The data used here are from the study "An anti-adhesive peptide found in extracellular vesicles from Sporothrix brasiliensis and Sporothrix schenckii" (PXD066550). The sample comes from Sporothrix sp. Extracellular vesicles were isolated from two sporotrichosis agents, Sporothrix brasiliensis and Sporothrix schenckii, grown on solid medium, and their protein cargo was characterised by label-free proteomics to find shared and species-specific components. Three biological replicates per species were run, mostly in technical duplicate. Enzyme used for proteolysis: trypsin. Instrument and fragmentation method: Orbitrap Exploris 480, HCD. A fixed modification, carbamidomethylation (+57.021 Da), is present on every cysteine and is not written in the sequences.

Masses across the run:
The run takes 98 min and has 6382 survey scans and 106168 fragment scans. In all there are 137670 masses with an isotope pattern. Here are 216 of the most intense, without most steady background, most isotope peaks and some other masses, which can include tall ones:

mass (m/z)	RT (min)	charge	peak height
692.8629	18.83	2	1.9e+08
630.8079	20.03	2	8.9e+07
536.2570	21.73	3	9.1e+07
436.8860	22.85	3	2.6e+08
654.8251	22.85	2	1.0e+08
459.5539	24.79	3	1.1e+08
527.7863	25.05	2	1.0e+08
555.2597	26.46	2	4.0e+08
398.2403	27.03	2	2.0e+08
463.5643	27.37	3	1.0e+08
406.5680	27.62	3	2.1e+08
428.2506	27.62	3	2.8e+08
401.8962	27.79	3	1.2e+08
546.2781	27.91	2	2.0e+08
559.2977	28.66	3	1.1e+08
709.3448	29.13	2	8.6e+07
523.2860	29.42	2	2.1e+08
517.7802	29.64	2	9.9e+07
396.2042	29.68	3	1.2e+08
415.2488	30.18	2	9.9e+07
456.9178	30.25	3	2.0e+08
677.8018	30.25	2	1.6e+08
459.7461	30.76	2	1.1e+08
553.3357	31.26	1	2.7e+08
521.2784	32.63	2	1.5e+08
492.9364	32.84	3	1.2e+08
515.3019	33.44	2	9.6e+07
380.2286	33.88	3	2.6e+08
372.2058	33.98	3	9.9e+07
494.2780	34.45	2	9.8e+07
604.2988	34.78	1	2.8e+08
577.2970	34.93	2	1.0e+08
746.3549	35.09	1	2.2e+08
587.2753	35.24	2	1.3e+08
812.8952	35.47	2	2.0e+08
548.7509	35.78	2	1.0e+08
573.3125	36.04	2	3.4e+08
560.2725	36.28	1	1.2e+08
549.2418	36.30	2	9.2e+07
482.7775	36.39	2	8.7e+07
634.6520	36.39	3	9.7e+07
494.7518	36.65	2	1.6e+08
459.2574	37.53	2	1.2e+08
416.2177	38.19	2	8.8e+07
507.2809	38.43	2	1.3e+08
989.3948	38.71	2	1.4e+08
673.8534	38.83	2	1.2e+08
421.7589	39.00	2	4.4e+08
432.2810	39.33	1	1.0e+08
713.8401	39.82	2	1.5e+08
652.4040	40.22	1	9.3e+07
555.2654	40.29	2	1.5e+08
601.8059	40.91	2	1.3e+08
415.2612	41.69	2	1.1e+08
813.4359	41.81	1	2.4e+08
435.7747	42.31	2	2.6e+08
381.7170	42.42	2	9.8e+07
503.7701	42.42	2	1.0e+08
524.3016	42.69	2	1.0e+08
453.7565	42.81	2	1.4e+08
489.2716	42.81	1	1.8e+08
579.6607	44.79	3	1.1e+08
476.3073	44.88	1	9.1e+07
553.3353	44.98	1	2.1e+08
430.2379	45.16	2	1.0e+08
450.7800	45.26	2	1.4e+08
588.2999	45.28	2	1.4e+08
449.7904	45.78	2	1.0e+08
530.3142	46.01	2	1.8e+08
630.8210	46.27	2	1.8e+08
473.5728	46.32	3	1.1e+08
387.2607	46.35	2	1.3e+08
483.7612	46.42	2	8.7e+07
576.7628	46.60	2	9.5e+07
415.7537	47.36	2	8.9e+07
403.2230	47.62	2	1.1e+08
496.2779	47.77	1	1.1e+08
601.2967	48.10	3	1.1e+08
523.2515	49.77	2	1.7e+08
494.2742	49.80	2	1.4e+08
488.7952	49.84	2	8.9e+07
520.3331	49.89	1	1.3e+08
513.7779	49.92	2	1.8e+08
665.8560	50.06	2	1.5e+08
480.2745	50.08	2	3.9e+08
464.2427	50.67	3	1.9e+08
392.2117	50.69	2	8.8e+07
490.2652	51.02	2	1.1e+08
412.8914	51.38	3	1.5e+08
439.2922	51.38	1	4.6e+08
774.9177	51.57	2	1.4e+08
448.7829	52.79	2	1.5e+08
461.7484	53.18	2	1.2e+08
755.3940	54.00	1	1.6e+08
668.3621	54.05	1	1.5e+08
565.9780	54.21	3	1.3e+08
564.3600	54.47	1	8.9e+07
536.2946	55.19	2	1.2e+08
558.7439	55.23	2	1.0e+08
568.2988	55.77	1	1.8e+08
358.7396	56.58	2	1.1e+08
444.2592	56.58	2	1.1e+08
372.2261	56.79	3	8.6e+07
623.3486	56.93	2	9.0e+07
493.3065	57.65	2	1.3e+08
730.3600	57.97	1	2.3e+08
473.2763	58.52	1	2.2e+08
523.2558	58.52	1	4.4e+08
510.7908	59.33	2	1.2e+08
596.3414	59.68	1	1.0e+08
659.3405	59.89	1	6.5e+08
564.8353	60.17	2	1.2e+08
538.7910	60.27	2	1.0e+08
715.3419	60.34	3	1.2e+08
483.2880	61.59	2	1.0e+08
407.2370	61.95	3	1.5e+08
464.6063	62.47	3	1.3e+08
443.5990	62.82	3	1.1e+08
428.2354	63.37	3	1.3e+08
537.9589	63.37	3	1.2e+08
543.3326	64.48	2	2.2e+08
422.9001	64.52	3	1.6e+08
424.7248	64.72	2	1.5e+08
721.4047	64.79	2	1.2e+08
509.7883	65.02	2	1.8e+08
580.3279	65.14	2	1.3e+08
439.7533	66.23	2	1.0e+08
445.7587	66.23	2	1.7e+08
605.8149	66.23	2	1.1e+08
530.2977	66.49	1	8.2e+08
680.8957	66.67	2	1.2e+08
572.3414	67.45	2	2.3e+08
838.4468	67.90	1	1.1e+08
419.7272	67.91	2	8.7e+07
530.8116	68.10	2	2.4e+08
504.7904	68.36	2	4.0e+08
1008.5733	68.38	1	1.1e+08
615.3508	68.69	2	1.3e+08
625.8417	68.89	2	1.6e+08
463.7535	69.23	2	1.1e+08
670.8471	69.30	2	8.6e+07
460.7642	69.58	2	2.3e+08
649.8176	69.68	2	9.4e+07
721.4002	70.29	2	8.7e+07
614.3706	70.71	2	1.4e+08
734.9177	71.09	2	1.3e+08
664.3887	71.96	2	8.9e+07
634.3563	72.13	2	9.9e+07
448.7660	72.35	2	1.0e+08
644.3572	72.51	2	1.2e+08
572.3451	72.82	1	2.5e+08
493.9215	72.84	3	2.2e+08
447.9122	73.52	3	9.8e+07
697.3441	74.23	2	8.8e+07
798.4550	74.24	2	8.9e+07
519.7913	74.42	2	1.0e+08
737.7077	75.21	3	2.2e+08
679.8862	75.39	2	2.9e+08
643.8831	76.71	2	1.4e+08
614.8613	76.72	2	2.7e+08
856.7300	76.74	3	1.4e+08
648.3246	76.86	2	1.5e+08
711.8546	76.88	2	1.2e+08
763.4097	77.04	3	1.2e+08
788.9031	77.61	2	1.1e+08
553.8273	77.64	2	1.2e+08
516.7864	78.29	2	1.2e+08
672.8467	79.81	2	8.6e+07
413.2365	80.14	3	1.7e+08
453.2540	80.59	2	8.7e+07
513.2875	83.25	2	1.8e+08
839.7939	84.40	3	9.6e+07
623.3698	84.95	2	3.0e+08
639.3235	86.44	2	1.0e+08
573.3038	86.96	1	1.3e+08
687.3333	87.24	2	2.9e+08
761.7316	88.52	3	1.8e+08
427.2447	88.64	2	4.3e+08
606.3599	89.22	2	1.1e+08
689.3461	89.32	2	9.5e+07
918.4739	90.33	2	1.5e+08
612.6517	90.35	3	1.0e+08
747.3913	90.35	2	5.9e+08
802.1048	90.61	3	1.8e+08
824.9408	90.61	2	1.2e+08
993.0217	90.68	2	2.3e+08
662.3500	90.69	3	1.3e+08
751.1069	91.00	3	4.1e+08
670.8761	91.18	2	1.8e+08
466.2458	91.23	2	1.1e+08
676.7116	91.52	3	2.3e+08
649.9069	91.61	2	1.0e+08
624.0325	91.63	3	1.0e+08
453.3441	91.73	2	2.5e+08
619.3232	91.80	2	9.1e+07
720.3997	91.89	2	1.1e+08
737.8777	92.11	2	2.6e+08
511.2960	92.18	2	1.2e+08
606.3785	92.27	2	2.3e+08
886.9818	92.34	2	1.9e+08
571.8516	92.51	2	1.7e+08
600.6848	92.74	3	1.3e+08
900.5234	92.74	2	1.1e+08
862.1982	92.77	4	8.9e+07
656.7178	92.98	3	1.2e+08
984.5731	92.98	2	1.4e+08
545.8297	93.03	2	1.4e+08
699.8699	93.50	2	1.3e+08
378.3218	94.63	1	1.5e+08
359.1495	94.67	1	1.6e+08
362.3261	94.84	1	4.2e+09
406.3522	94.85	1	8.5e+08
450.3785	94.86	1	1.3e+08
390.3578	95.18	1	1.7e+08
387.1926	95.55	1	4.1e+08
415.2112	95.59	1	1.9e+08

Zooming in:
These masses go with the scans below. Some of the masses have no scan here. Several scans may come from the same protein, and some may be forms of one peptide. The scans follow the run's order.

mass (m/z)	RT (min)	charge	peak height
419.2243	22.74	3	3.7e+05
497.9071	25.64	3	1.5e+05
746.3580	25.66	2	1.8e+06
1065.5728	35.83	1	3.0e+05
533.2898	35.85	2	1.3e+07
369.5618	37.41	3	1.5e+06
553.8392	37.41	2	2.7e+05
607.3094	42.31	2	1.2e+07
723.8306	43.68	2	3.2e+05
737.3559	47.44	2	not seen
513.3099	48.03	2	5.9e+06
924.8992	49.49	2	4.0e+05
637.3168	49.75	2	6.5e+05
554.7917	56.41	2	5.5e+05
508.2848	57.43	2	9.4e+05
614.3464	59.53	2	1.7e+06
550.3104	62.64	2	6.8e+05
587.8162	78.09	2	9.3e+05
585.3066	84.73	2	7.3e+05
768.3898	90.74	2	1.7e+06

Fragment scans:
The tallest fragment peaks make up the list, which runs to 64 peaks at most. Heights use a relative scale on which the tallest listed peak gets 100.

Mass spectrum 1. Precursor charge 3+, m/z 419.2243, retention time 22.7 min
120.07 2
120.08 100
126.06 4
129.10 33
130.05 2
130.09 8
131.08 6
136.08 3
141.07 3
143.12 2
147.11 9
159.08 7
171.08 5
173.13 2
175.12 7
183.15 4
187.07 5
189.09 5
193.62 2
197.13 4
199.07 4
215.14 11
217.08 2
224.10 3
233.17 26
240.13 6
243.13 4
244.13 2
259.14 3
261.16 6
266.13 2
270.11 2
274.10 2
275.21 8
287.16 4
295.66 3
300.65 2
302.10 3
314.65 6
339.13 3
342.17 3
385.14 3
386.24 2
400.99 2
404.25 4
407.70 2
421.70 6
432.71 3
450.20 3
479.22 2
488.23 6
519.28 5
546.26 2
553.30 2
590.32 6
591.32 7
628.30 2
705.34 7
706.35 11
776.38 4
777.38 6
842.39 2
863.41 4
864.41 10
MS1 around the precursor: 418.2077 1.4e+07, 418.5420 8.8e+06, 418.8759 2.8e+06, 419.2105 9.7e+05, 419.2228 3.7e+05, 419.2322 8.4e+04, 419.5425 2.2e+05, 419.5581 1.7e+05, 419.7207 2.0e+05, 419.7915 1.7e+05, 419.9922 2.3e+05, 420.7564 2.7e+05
Ranked matches: not identified

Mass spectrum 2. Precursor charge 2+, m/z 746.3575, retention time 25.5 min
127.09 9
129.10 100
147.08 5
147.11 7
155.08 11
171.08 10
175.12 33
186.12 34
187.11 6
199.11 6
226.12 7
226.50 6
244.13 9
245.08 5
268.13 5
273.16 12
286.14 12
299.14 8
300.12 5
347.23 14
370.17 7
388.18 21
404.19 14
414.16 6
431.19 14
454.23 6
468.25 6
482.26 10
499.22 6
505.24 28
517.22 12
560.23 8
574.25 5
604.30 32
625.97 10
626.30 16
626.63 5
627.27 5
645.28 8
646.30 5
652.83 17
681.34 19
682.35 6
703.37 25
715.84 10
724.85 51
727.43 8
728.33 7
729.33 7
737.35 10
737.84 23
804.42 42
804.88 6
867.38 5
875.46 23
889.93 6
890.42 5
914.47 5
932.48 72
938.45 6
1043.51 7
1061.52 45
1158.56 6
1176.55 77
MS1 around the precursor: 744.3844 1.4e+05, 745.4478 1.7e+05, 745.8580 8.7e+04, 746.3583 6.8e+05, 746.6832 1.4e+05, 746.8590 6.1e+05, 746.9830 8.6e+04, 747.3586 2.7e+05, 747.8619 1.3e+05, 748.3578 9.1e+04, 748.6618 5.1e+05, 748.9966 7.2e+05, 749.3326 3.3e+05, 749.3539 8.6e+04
Ranked matches:
1) (+43.01)-SGKDEGATVVTGGDR	probable
From: aldehyde dehydrogenase (NAD(+)) (ALD5, A0ABP0CYM4, Sporothrix eucalyptigena)
Peak identities: 1176.55 y12 | 932.48 y10 | 1061.52 y11 | 804.42 y8 | 186.12 internal-GK | 175.12 y1 | 604.30 y6 | 505.24 y5 | 703.37 y7 | 737.84 precursor-NH3 2+ | 875.46 y9 | 681.34 y14 2+ | 652.83 y13 2+ | 431.19 b4 | 404.19 y4 | 737.35 precursor-H2O 2+ | 244.13 internal-KD | 560.23 b5 | 299.14 b3-NH3 | 1043.51 y11-H2O | 414.16 b4-NH3 | 245.08 internal-DE | 914.47 y10-H2O

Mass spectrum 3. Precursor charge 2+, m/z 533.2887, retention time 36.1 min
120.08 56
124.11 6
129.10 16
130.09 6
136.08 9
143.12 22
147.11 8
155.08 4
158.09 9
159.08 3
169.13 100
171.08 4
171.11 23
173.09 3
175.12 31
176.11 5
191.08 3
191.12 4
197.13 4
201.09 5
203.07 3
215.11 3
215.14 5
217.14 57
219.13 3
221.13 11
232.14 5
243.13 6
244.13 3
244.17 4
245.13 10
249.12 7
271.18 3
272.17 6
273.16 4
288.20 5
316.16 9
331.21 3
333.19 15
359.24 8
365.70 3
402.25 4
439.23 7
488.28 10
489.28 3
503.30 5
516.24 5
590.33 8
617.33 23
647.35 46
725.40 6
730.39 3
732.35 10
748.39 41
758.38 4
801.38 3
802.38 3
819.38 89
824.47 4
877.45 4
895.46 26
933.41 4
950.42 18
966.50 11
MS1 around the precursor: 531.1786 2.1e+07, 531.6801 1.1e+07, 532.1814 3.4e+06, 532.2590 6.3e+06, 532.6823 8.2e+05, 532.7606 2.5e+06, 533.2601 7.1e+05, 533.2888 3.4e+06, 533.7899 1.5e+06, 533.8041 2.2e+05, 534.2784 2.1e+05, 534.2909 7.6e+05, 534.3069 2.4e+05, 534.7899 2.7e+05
Ranked matches:
1) VAFTGSTAVGR	secure
From: aldehyde dehydrogenase (NAD(+)) (ALD5, A0ABP0CYM4, Sporothrix eucalyptigena)
Peak identities: 120.08 immonium F | 647.35 y7 | 748.39 y8 | 175.12 y1 | 895.46 y9 | 171.11 b2 | 143.12 a2 | 966.50 y10 | 158.09 y1-NH3 | 590.33 y6 | 439.23 y9-H2O 2+ | 503.30 y5 | 232.14 y2 | 402.25 y4 | 877.45 y9-H2O | 730.39 y8-H2O | 331.21 y3 | 215.11 y2-NH3 | 365.70 y8-H2O 2+

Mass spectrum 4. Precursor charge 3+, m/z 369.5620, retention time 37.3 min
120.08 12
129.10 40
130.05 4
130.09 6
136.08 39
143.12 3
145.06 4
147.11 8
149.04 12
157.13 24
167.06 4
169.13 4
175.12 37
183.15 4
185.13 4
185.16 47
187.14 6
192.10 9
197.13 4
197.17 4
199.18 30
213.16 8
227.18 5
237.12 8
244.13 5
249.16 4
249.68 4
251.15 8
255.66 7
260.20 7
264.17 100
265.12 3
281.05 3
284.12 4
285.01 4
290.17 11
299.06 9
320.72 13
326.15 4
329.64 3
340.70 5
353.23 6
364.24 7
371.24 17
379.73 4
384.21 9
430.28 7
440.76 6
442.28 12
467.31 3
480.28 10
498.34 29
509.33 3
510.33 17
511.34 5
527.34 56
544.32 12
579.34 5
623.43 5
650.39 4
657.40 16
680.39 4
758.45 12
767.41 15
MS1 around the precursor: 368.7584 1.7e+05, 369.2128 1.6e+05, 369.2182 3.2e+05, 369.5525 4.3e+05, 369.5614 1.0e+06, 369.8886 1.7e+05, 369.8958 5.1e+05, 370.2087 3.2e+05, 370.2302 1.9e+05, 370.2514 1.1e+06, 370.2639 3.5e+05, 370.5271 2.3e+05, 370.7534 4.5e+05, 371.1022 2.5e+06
Ranked matches:
1) ILISTHAPVR	secure
From: DUF4484 domain-containing protein (SEUCBS140593_005305, A0ABP0BVD0, Sporothrix eucalyptigena)
Peak identities: 175.12 y1 | 199.18 a2 | 371.24 y3 | 510.33 b5-H2O | 767.41 y7 | 442.28 y4 | 290.17 y5 2+ | 384.21 y7 2+ | 353.23 y3-H2O | 440.76 y8 2+ | 227.18 b2 | 579.34 y5 | 340.70 y6 2+ | 680.39 y6 | 326.15 internal-STH

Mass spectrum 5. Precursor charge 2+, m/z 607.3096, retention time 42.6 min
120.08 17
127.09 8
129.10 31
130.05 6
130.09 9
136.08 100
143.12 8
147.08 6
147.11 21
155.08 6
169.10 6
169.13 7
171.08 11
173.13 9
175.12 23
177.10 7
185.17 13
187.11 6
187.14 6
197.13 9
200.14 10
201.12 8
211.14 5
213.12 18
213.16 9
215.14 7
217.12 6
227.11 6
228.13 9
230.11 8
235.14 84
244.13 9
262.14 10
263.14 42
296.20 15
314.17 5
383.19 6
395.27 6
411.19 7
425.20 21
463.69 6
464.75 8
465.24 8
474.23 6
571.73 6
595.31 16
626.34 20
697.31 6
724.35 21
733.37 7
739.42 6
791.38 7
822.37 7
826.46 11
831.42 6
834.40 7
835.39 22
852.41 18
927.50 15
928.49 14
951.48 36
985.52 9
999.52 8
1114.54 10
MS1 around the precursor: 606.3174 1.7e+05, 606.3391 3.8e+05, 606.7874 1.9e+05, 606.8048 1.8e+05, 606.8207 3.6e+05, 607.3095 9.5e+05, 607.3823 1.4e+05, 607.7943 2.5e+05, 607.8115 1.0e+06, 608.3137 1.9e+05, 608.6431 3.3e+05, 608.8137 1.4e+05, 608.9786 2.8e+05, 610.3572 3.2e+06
Ranked matches:
1) VYVQEGIYDK	secure
From: a variant or close relative of aldehyde dehydrogenase (NAD(+)) (ALD5, A0ABP0CYM4, Sporothrix eucalyptigena)
Peak identities: 136.08 immonium Y | 235.14 a2 | 263.14 b2 | 951.48 y8 | 129.10 y1-H2O | 835.39 y7-NH3 | 147.11 y1 | 425.20 y3 | 724.35 y6 | 852.41 y7 | 595.31 y5 | 200.14 internal-VQ-CO | 1114.54 y9 | 262.14 y2 | 228.13 internal-VQ | 130.09 y1-NH3 | 244.13 y2-H2O | 834.40 y7-H2O

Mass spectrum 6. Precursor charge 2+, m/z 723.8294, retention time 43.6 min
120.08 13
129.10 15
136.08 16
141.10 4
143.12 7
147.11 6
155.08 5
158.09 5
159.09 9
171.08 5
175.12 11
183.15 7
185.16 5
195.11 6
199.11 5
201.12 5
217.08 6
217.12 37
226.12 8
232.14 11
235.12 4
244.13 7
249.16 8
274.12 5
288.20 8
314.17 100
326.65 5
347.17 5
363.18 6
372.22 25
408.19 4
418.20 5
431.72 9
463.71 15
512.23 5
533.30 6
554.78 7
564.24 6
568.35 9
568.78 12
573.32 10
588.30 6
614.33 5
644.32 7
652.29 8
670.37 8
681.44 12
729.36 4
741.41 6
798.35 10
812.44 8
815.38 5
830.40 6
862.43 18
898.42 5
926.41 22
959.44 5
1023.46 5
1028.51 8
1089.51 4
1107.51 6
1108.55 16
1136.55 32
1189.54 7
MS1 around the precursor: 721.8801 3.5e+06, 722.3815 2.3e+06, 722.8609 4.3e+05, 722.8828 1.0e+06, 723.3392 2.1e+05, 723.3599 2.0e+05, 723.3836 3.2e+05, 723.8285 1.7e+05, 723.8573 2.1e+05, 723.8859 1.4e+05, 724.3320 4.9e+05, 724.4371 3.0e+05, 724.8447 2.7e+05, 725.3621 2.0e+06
Ranked matches:
1) WATEETDNPDLR	probable
From: AP complex subunit beta (SEUCBS140593_001088, A0ABP0AV98, Sporothrix eucalyptigena)
Peak identities: 175.12 y1 | 159.09 immonium W | 288.20 y2 | 1189.54 y10 | 830.40 y7 | 614.33 y5 | 959.44 y8 | 158.09 y1-NH3 | 729.36 y6

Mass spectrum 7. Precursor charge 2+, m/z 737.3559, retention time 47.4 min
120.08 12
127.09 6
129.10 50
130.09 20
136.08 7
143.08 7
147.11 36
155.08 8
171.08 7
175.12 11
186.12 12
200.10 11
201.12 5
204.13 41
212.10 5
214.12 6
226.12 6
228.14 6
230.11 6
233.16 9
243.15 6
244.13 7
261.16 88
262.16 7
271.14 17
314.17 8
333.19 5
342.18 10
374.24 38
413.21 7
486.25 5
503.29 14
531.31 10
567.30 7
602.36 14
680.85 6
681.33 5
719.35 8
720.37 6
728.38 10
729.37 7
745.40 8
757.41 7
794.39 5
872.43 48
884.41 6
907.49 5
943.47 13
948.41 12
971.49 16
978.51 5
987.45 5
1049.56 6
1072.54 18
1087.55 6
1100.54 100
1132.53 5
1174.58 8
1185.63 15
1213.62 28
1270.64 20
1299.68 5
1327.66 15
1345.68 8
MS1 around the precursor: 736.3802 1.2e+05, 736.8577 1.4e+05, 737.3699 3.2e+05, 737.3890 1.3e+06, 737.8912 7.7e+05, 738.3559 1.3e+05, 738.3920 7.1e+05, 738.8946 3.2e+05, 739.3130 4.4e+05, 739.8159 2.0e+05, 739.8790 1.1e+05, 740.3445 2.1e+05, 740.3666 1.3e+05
Ranked matches:
1) (+43.01)-VAGAAISSHM(+15.99)DIDK	probable
From: aldehyde dehydrogenase (NAD(+)) (ALD5, A0ABP0CYM4, Sporothrix eucalyptigena)
Peak identities: 129.10 y1-H2O | 147.11 y1 | 130.09 y1-NH3 | 271.14 b3 | 948.41 y8 | 186.12 a2 | 342.18 b4 | 143.08 b1 | 413.21 b5 | 244.13 y2-H2O | 884.41 y8-CH4SO | 214.12 b2 | 243.15 a3 | 1132.53 y10

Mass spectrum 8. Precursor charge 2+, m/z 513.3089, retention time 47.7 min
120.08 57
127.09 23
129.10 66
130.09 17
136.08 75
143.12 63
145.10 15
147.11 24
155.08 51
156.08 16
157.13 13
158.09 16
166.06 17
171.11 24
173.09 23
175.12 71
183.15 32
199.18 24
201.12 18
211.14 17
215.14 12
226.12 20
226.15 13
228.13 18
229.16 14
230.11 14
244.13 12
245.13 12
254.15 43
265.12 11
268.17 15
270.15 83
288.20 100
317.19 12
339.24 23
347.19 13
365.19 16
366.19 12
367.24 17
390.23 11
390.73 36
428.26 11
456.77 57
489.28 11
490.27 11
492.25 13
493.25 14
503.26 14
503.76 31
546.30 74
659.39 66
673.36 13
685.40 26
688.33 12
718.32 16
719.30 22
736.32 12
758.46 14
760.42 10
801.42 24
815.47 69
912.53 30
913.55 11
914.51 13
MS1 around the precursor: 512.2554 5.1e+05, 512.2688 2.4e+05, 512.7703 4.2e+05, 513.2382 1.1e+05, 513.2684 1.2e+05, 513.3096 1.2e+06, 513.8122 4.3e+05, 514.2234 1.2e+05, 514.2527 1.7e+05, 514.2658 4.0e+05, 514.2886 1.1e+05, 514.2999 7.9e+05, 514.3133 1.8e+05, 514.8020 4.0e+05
Ranked matches:
1) LPGVIGAGVSR	secure
From: Vacuolar sorting protein Vps3844 C-terminal domain-containing protein (SEUCBS140593_007149, A0ABP0CAU0, Sporothrix eucalyptigena)
Peak identities: 546.30 y6 | 175.12 y1 | 815.47 y9 | 659.39 y7 | 456.77 y10 2+ | 254.15 internal-PGV | 183.15 a2 | 912.53 y10 | 339.24 a4 | 226.12 internal-GVS-H2O | 228.13 internal-AGV | 211.14 b2 | 367.24 b4 | 158.09 y1-NH3 | 268.17 b3 | 758.46 y8 | 244.13 internal-GVS | 489.28 y5

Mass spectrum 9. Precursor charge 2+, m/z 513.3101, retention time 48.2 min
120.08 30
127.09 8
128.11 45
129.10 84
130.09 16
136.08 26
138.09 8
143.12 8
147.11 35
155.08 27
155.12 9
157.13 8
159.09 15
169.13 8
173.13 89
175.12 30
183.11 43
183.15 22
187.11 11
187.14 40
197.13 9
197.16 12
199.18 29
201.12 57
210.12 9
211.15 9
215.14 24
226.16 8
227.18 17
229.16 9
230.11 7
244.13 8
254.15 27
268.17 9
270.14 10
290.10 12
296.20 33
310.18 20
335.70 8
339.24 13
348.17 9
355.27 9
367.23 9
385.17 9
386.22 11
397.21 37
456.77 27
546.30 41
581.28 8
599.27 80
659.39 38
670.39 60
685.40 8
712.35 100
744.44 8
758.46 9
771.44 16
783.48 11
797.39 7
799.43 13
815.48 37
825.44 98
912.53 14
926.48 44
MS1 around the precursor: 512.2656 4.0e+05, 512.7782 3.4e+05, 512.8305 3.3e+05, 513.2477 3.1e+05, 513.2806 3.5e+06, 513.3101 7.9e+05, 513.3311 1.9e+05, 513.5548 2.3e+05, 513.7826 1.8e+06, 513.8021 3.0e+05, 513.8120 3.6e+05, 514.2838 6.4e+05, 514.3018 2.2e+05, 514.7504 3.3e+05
Same precursor as scan 8. Recurring here: scan 8's b4, y1, y6, y7, y8, y9, y10 and y10 2+.
Ranked matches:
1) LPGVIGAGVSR	secure
From: Vacuolar sorting protein Vps3844 C-terminal domain-containing protein (SEUCBS140593_007149, A0ABP0CAU0, Sporothrix eucalyptigena)
Peak identities: 546.30 y6 | 659.39 y7 | 815.48 y9 | 175.12 y1 | 456.77 y10 2+ | 183.15 a2 | 912.53 y10 | 339.24 a4 | 758.46 y8 | 211.15 b2 | 367.23 b4 | 268.17 b3

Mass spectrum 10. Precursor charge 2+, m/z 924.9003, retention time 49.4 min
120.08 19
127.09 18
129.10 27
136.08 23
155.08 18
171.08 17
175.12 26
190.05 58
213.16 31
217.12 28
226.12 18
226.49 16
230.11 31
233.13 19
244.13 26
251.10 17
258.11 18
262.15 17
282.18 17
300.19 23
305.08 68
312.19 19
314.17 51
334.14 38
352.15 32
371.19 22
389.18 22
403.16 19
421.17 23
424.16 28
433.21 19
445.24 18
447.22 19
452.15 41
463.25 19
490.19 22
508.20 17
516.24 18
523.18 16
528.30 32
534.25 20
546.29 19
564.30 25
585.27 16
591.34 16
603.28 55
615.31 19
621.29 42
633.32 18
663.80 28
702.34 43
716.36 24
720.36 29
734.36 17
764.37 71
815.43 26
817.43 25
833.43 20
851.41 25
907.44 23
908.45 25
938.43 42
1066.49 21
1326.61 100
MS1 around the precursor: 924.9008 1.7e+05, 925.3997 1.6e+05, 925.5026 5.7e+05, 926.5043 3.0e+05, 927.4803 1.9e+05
Ranked matches:
1) (+42.01)-M(+15.99)DFAPYQSSPPEHER	secure
From: Uncharacterized protein (SEUCBS140593_003615, A0ABP0BGL6, Sporothrix eucalyptigena)
Peak identities: 1326.61 y11 | 764.37 y6 | 305.08 b2 | 190.05 b1 | 938.43 y8 | 452.15 b3 | 334.14 internal-DFA | 663.80 y11 2+ | 424.16 a3 | 175.12 y1 | 136.08 immonium Y | 389.18 internal-PYQ | 1066.49 y9 | 120.08 immonium F | 523.18 b4

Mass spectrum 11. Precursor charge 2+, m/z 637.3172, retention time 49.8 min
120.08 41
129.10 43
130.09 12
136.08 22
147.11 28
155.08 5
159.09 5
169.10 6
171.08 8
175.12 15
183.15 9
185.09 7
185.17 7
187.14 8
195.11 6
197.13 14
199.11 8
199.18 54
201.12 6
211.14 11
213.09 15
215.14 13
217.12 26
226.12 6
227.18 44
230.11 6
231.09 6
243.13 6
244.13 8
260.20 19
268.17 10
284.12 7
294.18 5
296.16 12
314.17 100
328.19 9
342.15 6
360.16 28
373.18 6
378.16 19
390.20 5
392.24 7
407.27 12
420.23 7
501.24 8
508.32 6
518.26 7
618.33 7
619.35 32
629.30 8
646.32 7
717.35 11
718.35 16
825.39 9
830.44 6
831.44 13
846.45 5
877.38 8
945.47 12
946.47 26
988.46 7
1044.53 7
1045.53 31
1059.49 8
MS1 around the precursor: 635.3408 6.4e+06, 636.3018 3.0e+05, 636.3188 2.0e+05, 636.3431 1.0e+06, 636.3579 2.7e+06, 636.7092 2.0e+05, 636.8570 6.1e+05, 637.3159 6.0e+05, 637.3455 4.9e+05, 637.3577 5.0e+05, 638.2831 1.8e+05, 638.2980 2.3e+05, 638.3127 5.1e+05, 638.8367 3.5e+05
Ranked matches:
1) LTAYCTAQAFK	secure
From: Sad1-interacting factor 3 (sif3, A0ABP0AMU4, Sporothrix eucalyptigena)
Peak identities: 129.10 y1-H2O | 120.08 immonium F | 147.11 y1 | 136.08 immonium Y | 197.13 b2-H2O | 215.14 b2 | 130.09 y1-NH3 | 268.17 b3-H2O | 825.39 y7 | 187.14 a2 | 1059.49 y9 | 988.46 y8 | 294.18 y2
Probable co-eluting peptide: ILVDLAQQQDK (2+, m/z 635.86): 227.18 b2 | 390.20 y3 | 518.26 y4 | 646.32 y5 | 830.44 y7 | 1044.53 y9

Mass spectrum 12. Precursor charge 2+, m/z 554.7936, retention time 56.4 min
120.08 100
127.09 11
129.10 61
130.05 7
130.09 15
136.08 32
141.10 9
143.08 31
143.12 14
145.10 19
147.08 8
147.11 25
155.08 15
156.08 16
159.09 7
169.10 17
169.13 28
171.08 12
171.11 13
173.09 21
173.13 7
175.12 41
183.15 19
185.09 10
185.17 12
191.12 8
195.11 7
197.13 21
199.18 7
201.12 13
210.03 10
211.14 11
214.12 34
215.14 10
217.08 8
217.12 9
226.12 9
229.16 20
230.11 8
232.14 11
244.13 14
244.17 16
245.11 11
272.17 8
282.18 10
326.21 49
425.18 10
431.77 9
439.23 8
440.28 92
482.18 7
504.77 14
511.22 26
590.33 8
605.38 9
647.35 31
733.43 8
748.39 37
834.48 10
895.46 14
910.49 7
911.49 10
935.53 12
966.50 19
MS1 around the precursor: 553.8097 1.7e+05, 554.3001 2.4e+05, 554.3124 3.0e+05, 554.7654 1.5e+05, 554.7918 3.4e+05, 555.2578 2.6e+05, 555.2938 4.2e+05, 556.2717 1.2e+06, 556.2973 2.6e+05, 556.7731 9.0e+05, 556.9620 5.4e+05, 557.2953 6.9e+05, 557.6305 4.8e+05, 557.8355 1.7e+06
Compared with scan 3, this peptide measures about 43.01 Da heavier. Shared peaks include scan 3's y1, y2, y6, y7, y8, y9 and y10. Shifted by that mass: scan 3's b2 to 214.12.
Ranked matches:
1) (+43.01)-VAFTGSTAVGR	probable
From: aldehyde dehydrogenase (NAD(+)) (ALD5, A0ABP0CYM4, Sporothrix eucalyptigena)
Peak identities: 120.08 immonium F | 175.12 y1 | 748.39 y8 | 214.12 b2 | 647.35 y7 | 143.08 b1 | 966.50 y10 | 895.46 y9 | 232.14 y2 | 590.33 y6 | 439.23 y9-H2O 2+

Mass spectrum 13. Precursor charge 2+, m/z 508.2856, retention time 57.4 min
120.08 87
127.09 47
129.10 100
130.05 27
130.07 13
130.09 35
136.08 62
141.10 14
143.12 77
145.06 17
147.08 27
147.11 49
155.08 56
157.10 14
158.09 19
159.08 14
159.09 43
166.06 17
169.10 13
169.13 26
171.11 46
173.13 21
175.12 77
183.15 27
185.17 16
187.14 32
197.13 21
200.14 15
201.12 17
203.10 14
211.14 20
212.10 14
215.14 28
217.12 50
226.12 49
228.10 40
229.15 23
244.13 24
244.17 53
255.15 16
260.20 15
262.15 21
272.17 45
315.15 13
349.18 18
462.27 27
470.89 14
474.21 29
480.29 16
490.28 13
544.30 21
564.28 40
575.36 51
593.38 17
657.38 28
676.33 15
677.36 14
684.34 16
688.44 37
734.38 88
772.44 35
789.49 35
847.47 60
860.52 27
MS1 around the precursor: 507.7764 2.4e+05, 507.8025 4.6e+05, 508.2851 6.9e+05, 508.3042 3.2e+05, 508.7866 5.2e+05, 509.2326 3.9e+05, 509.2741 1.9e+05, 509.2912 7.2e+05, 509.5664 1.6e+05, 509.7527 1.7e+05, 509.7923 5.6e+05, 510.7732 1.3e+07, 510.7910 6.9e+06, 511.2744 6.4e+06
Ranked matches:
1) GSVWQLTPK	uncertain
2) GSVWQITPK	uncertain
The I/L forms fit the peaks equally well.
From: AMSH/STAMBP protein ubiquitin specific-protease (SST2, A0ABP0AY40, Sporothrix eucalyptigena)
Peak identities for the leading candidate: 129.10 y1-H2O | 244.17 y2 | 147.11 y1 | 226.12 b3-H2O | 159.09 immonium W | 130.09 y1-NH3 | 772.44 y6 | 244.13 b3 | 145.06 b2

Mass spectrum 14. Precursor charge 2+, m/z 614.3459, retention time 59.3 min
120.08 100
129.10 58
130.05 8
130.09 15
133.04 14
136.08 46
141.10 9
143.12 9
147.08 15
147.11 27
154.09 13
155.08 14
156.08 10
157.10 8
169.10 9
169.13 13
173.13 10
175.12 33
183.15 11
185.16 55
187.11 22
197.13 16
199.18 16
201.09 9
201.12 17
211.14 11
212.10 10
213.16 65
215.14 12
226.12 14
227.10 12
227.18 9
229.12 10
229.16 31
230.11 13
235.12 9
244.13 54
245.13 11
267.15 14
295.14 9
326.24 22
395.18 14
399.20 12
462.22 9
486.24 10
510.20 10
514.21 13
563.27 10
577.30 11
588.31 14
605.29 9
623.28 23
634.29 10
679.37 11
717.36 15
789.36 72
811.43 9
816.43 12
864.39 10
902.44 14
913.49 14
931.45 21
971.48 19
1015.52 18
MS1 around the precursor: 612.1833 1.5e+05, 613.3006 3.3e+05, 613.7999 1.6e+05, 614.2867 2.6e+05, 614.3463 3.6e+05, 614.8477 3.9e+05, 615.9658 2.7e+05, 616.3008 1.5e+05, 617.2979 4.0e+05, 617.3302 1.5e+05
Ranked matches:
1) LVLLPETADEK	secure
From: Sad1-interacting factor 3 (sif3, A0ABP0AMU4, Sporothrix eucalyptigena)
Peak identities: 789.36 y7 | 213.16 b2 | 129.10 y1-H2O | 185.16 a2 | 147.11 y1 | 326.24 b3 | 1015.52 y9 | 130.09 y1-NH3 | 395.18 y7 2+ | 902.44 y8 | 514.21 internal-PETAD | 563.27 y5 | 462.22 y4

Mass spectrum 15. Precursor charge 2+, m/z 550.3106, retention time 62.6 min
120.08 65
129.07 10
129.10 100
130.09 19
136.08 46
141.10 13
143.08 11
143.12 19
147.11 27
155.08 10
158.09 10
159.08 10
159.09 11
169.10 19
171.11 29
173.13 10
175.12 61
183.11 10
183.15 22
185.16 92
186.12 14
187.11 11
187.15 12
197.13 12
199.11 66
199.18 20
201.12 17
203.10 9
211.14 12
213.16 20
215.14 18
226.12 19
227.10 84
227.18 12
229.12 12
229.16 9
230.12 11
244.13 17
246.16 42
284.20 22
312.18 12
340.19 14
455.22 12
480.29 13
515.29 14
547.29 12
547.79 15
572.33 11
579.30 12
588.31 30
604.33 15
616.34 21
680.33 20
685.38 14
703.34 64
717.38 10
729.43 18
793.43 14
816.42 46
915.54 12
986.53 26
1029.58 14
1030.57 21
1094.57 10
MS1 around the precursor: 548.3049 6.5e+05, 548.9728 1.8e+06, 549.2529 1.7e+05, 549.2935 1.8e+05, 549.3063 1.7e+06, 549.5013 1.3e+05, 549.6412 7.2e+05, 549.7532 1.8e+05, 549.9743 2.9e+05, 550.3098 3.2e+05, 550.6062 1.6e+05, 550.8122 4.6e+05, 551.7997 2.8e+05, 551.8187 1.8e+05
Ranked matches:
1) LGLLDQVDAR	secure
From: Auxilin-like clathrin-binding protein required for normal clathrin function (SWA2, A0ABP0BYV5, Sporothrix eucalyptigena)
Peak identities: 703.34 y6 | 175.12 y1 | 816.42 y7 | 246.16 y2 | 588.31 y5 | 171.11 b2 | 986.53 y9 | 284.20 b3 | 143.12 a2 | 158.09 y1-NH3

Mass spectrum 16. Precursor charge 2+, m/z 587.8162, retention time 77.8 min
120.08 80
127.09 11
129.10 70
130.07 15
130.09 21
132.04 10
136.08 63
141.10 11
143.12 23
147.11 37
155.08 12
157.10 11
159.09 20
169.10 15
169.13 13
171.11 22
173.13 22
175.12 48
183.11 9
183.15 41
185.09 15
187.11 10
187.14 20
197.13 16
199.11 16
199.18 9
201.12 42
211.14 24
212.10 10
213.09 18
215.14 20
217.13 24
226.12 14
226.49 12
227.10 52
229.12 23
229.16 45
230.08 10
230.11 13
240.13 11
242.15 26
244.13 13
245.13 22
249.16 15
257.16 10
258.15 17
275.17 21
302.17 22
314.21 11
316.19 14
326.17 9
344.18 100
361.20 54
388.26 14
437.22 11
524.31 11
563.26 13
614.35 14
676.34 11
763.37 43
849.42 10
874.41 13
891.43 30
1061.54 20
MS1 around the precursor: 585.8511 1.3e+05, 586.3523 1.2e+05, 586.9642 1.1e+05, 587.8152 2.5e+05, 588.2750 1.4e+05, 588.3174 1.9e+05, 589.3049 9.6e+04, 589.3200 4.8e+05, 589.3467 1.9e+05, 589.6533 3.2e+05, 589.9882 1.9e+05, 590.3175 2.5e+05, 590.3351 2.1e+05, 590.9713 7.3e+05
Ranked matches:
1) LGIQSISDWR	secure
From: Utp8 beta-propeller domain-containing protein (SEPCBS57363_002041, A0ABP0DGS8, Sporothrix epigloea)
Peak identities: 361.20 y2 | 175.12 y1 | 763.37 y6 | 891.43 y7 | 143.12 a2 | 171.11 b2 | 159.09 immonium W | 1061.54 y9 | 563.26 y4 | 874.41 y7-NH3 | 676.34 y5 | 437.22 y7-H2O 2+

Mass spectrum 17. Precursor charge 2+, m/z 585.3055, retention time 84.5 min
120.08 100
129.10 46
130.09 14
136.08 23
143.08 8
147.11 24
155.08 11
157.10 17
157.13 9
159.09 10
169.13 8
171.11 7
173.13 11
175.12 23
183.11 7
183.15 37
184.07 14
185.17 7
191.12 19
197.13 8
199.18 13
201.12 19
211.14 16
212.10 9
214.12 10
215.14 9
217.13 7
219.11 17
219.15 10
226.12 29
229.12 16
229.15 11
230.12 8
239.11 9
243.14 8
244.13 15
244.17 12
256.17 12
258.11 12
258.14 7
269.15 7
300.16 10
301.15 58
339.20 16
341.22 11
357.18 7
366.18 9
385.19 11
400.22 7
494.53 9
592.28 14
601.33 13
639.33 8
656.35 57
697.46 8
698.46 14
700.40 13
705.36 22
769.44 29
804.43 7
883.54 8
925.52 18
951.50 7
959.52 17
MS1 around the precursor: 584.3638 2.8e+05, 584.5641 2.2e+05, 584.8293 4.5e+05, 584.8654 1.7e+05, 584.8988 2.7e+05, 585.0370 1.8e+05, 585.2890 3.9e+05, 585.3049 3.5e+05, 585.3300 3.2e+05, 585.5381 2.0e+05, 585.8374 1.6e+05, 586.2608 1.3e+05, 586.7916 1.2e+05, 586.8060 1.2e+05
Ranked matches:
1) AFFVLGDCIK	secure
From: Choline kinase N-terminal domain-containing protein (SEUCBS140593_003890, A0ABP0BIZ5, Sporothrix eucalyptigena)
Peak identities: 120.08 immonium F | 129.10 y1-H2O | 147.11 y1 | 705.36 y6 | 191.12 a2 | 219.11 b2 | 592.28 y5 | 130.09 y1-NH3 | 366.18 b3 | 951.50 y8 | 804.43 y7

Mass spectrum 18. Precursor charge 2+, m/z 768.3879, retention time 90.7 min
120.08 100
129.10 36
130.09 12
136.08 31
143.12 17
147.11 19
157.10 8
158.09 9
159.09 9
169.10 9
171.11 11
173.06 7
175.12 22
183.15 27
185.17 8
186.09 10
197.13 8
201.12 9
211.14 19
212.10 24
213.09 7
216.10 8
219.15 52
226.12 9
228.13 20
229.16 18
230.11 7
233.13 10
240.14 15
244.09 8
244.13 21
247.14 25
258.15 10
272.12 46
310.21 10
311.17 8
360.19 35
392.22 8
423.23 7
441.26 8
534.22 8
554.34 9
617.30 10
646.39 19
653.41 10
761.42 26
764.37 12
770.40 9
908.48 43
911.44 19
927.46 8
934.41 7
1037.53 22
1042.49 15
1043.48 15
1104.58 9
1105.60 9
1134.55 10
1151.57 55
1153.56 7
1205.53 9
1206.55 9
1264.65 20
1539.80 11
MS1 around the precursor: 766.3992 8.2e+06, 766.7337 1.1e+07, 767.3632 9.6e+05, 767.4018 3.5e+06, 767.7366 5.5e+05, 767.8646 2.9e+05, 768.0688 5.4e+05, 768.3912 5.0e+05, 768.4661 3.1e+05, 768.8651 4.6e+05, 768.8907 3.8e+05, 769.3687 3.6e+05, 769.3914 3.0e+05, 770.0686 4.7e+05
Ranked matches:
1) DGVINEFDTSLGLR	secure
From: Uncharacterized protein (SEUCBS140593_003615, A0ABP0BGL6, Sporothrix eucalyptigena)
Peak identities: 120.08 immonium F | 1151.57 y10 | 272.12 b3 | 908.48 y8 | 761.42 y7 | 175.12 y1 | 1037.53 y9 | 244.13 a3 | 1264.65 y11 | 646.39 y6 | 158.09 y1-NH3 | 173.06 b2
Probable co-eluting peptide: GLSAYMFFANEQR (2+, m/z 767.36): 171.11 b2 | 258.15 b3 | 617.30 y5 | 764.37 y6 | 911.44 y7

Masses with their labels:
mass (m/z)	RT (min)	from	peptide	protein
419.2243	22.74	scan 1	unknown	-
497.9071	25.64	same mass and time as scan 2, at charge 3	(+43.01)-SGKDEGATVVTGGDR	ALD5
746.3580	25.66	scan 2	(+43.01)-SGKDEGATVVTGGDR	ALD5
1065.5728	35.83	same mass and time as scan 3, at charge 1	VAFTGSTAVGR	ALD5
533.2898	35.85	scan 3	VAFTGSTAVGR	ALD5
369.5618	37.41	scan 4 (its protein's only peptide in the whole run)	ILISTHAPVR	DUF4484 domain-containing protein (A0ABP0BVD0) (rests on one peptide)
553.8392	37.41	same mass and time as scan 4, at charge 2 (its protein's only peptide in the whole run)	ILISTHAPVR	DUF4484 domain-containing protein (A0ABP0BVD0) (rests on one peptide)
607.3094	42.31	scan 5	VYVQEGIYDK	a variant or close relative of ALD5
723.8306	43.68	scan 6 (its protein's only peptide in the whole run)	WATEETDNPDLR	AP complex subunit beta (A0ABP0AV98) (rests on one peptide)
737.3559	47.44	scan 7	(+43.01)-VAGAAISSHM(+15.99)DIDK	ALD5
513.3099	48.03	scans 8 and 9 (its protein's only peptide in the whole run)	LPGVIGAGVSR	Vacuolar sorting protein Vps3844 C-terminal domain-containing protein (A0ABP0CAU0) (rests on one peptide)
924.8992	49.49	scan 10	(+42.01)-M(+15.99)DFAPYQSSPPEHER	Uncharacterized protein (A0ABP0BGL6)
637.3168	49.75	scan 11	LTAYCTAQAFK	sif3
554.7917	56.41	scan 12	(+43.01)-VAFTGSTAVGR	ALD5
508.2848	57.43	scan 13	GSVWQLTPK (I or L uncertain)	SST2
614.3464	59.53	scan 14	LVLLPETADEK	sif3
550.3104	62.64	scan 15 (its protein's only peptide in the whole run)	LGLLDQVDAR	SWA2 (rests on one peptide)
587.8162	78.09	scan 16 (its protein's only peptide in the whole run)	LGIQSISDWR	Utp8 beta-propeller domain-containing protein (A0ABP0DGS8) (rests on one peptide)
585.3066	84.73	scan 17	AFFVLGDCIK	Choline kinase N-terminal domain-containing protein (A0ABP0BIZ5)
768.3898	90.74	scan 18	DGVINEFDTSLGLR	Uncharacterized protein (A0ABP0BGL6)

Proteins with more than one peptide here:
- Scans 2, 3, 5, 7 and 12: 4 peptides of aldehyde dehydrogenase (NAD(+)) (ALD5, A0ABP0CYM4, Sporothrix eucalyptigena) or of its close relatives.
- Scans 10 and 18: 2 peptides of Uncharacterized protein (SEUCBS140593_003615, A0ABP0BGL6, Sporothrix eucalyptigena). These scans cover residues 1-15 and 104-117 of its 219 residues.
- Scans 11 and 14: 2 peptides of Sad1-interacting factor 3 (sif3, A0ABP0AMU4, Sporothrix eucalyptigena). These scans cover residues 177-187 and 293-303 of its 795 residues.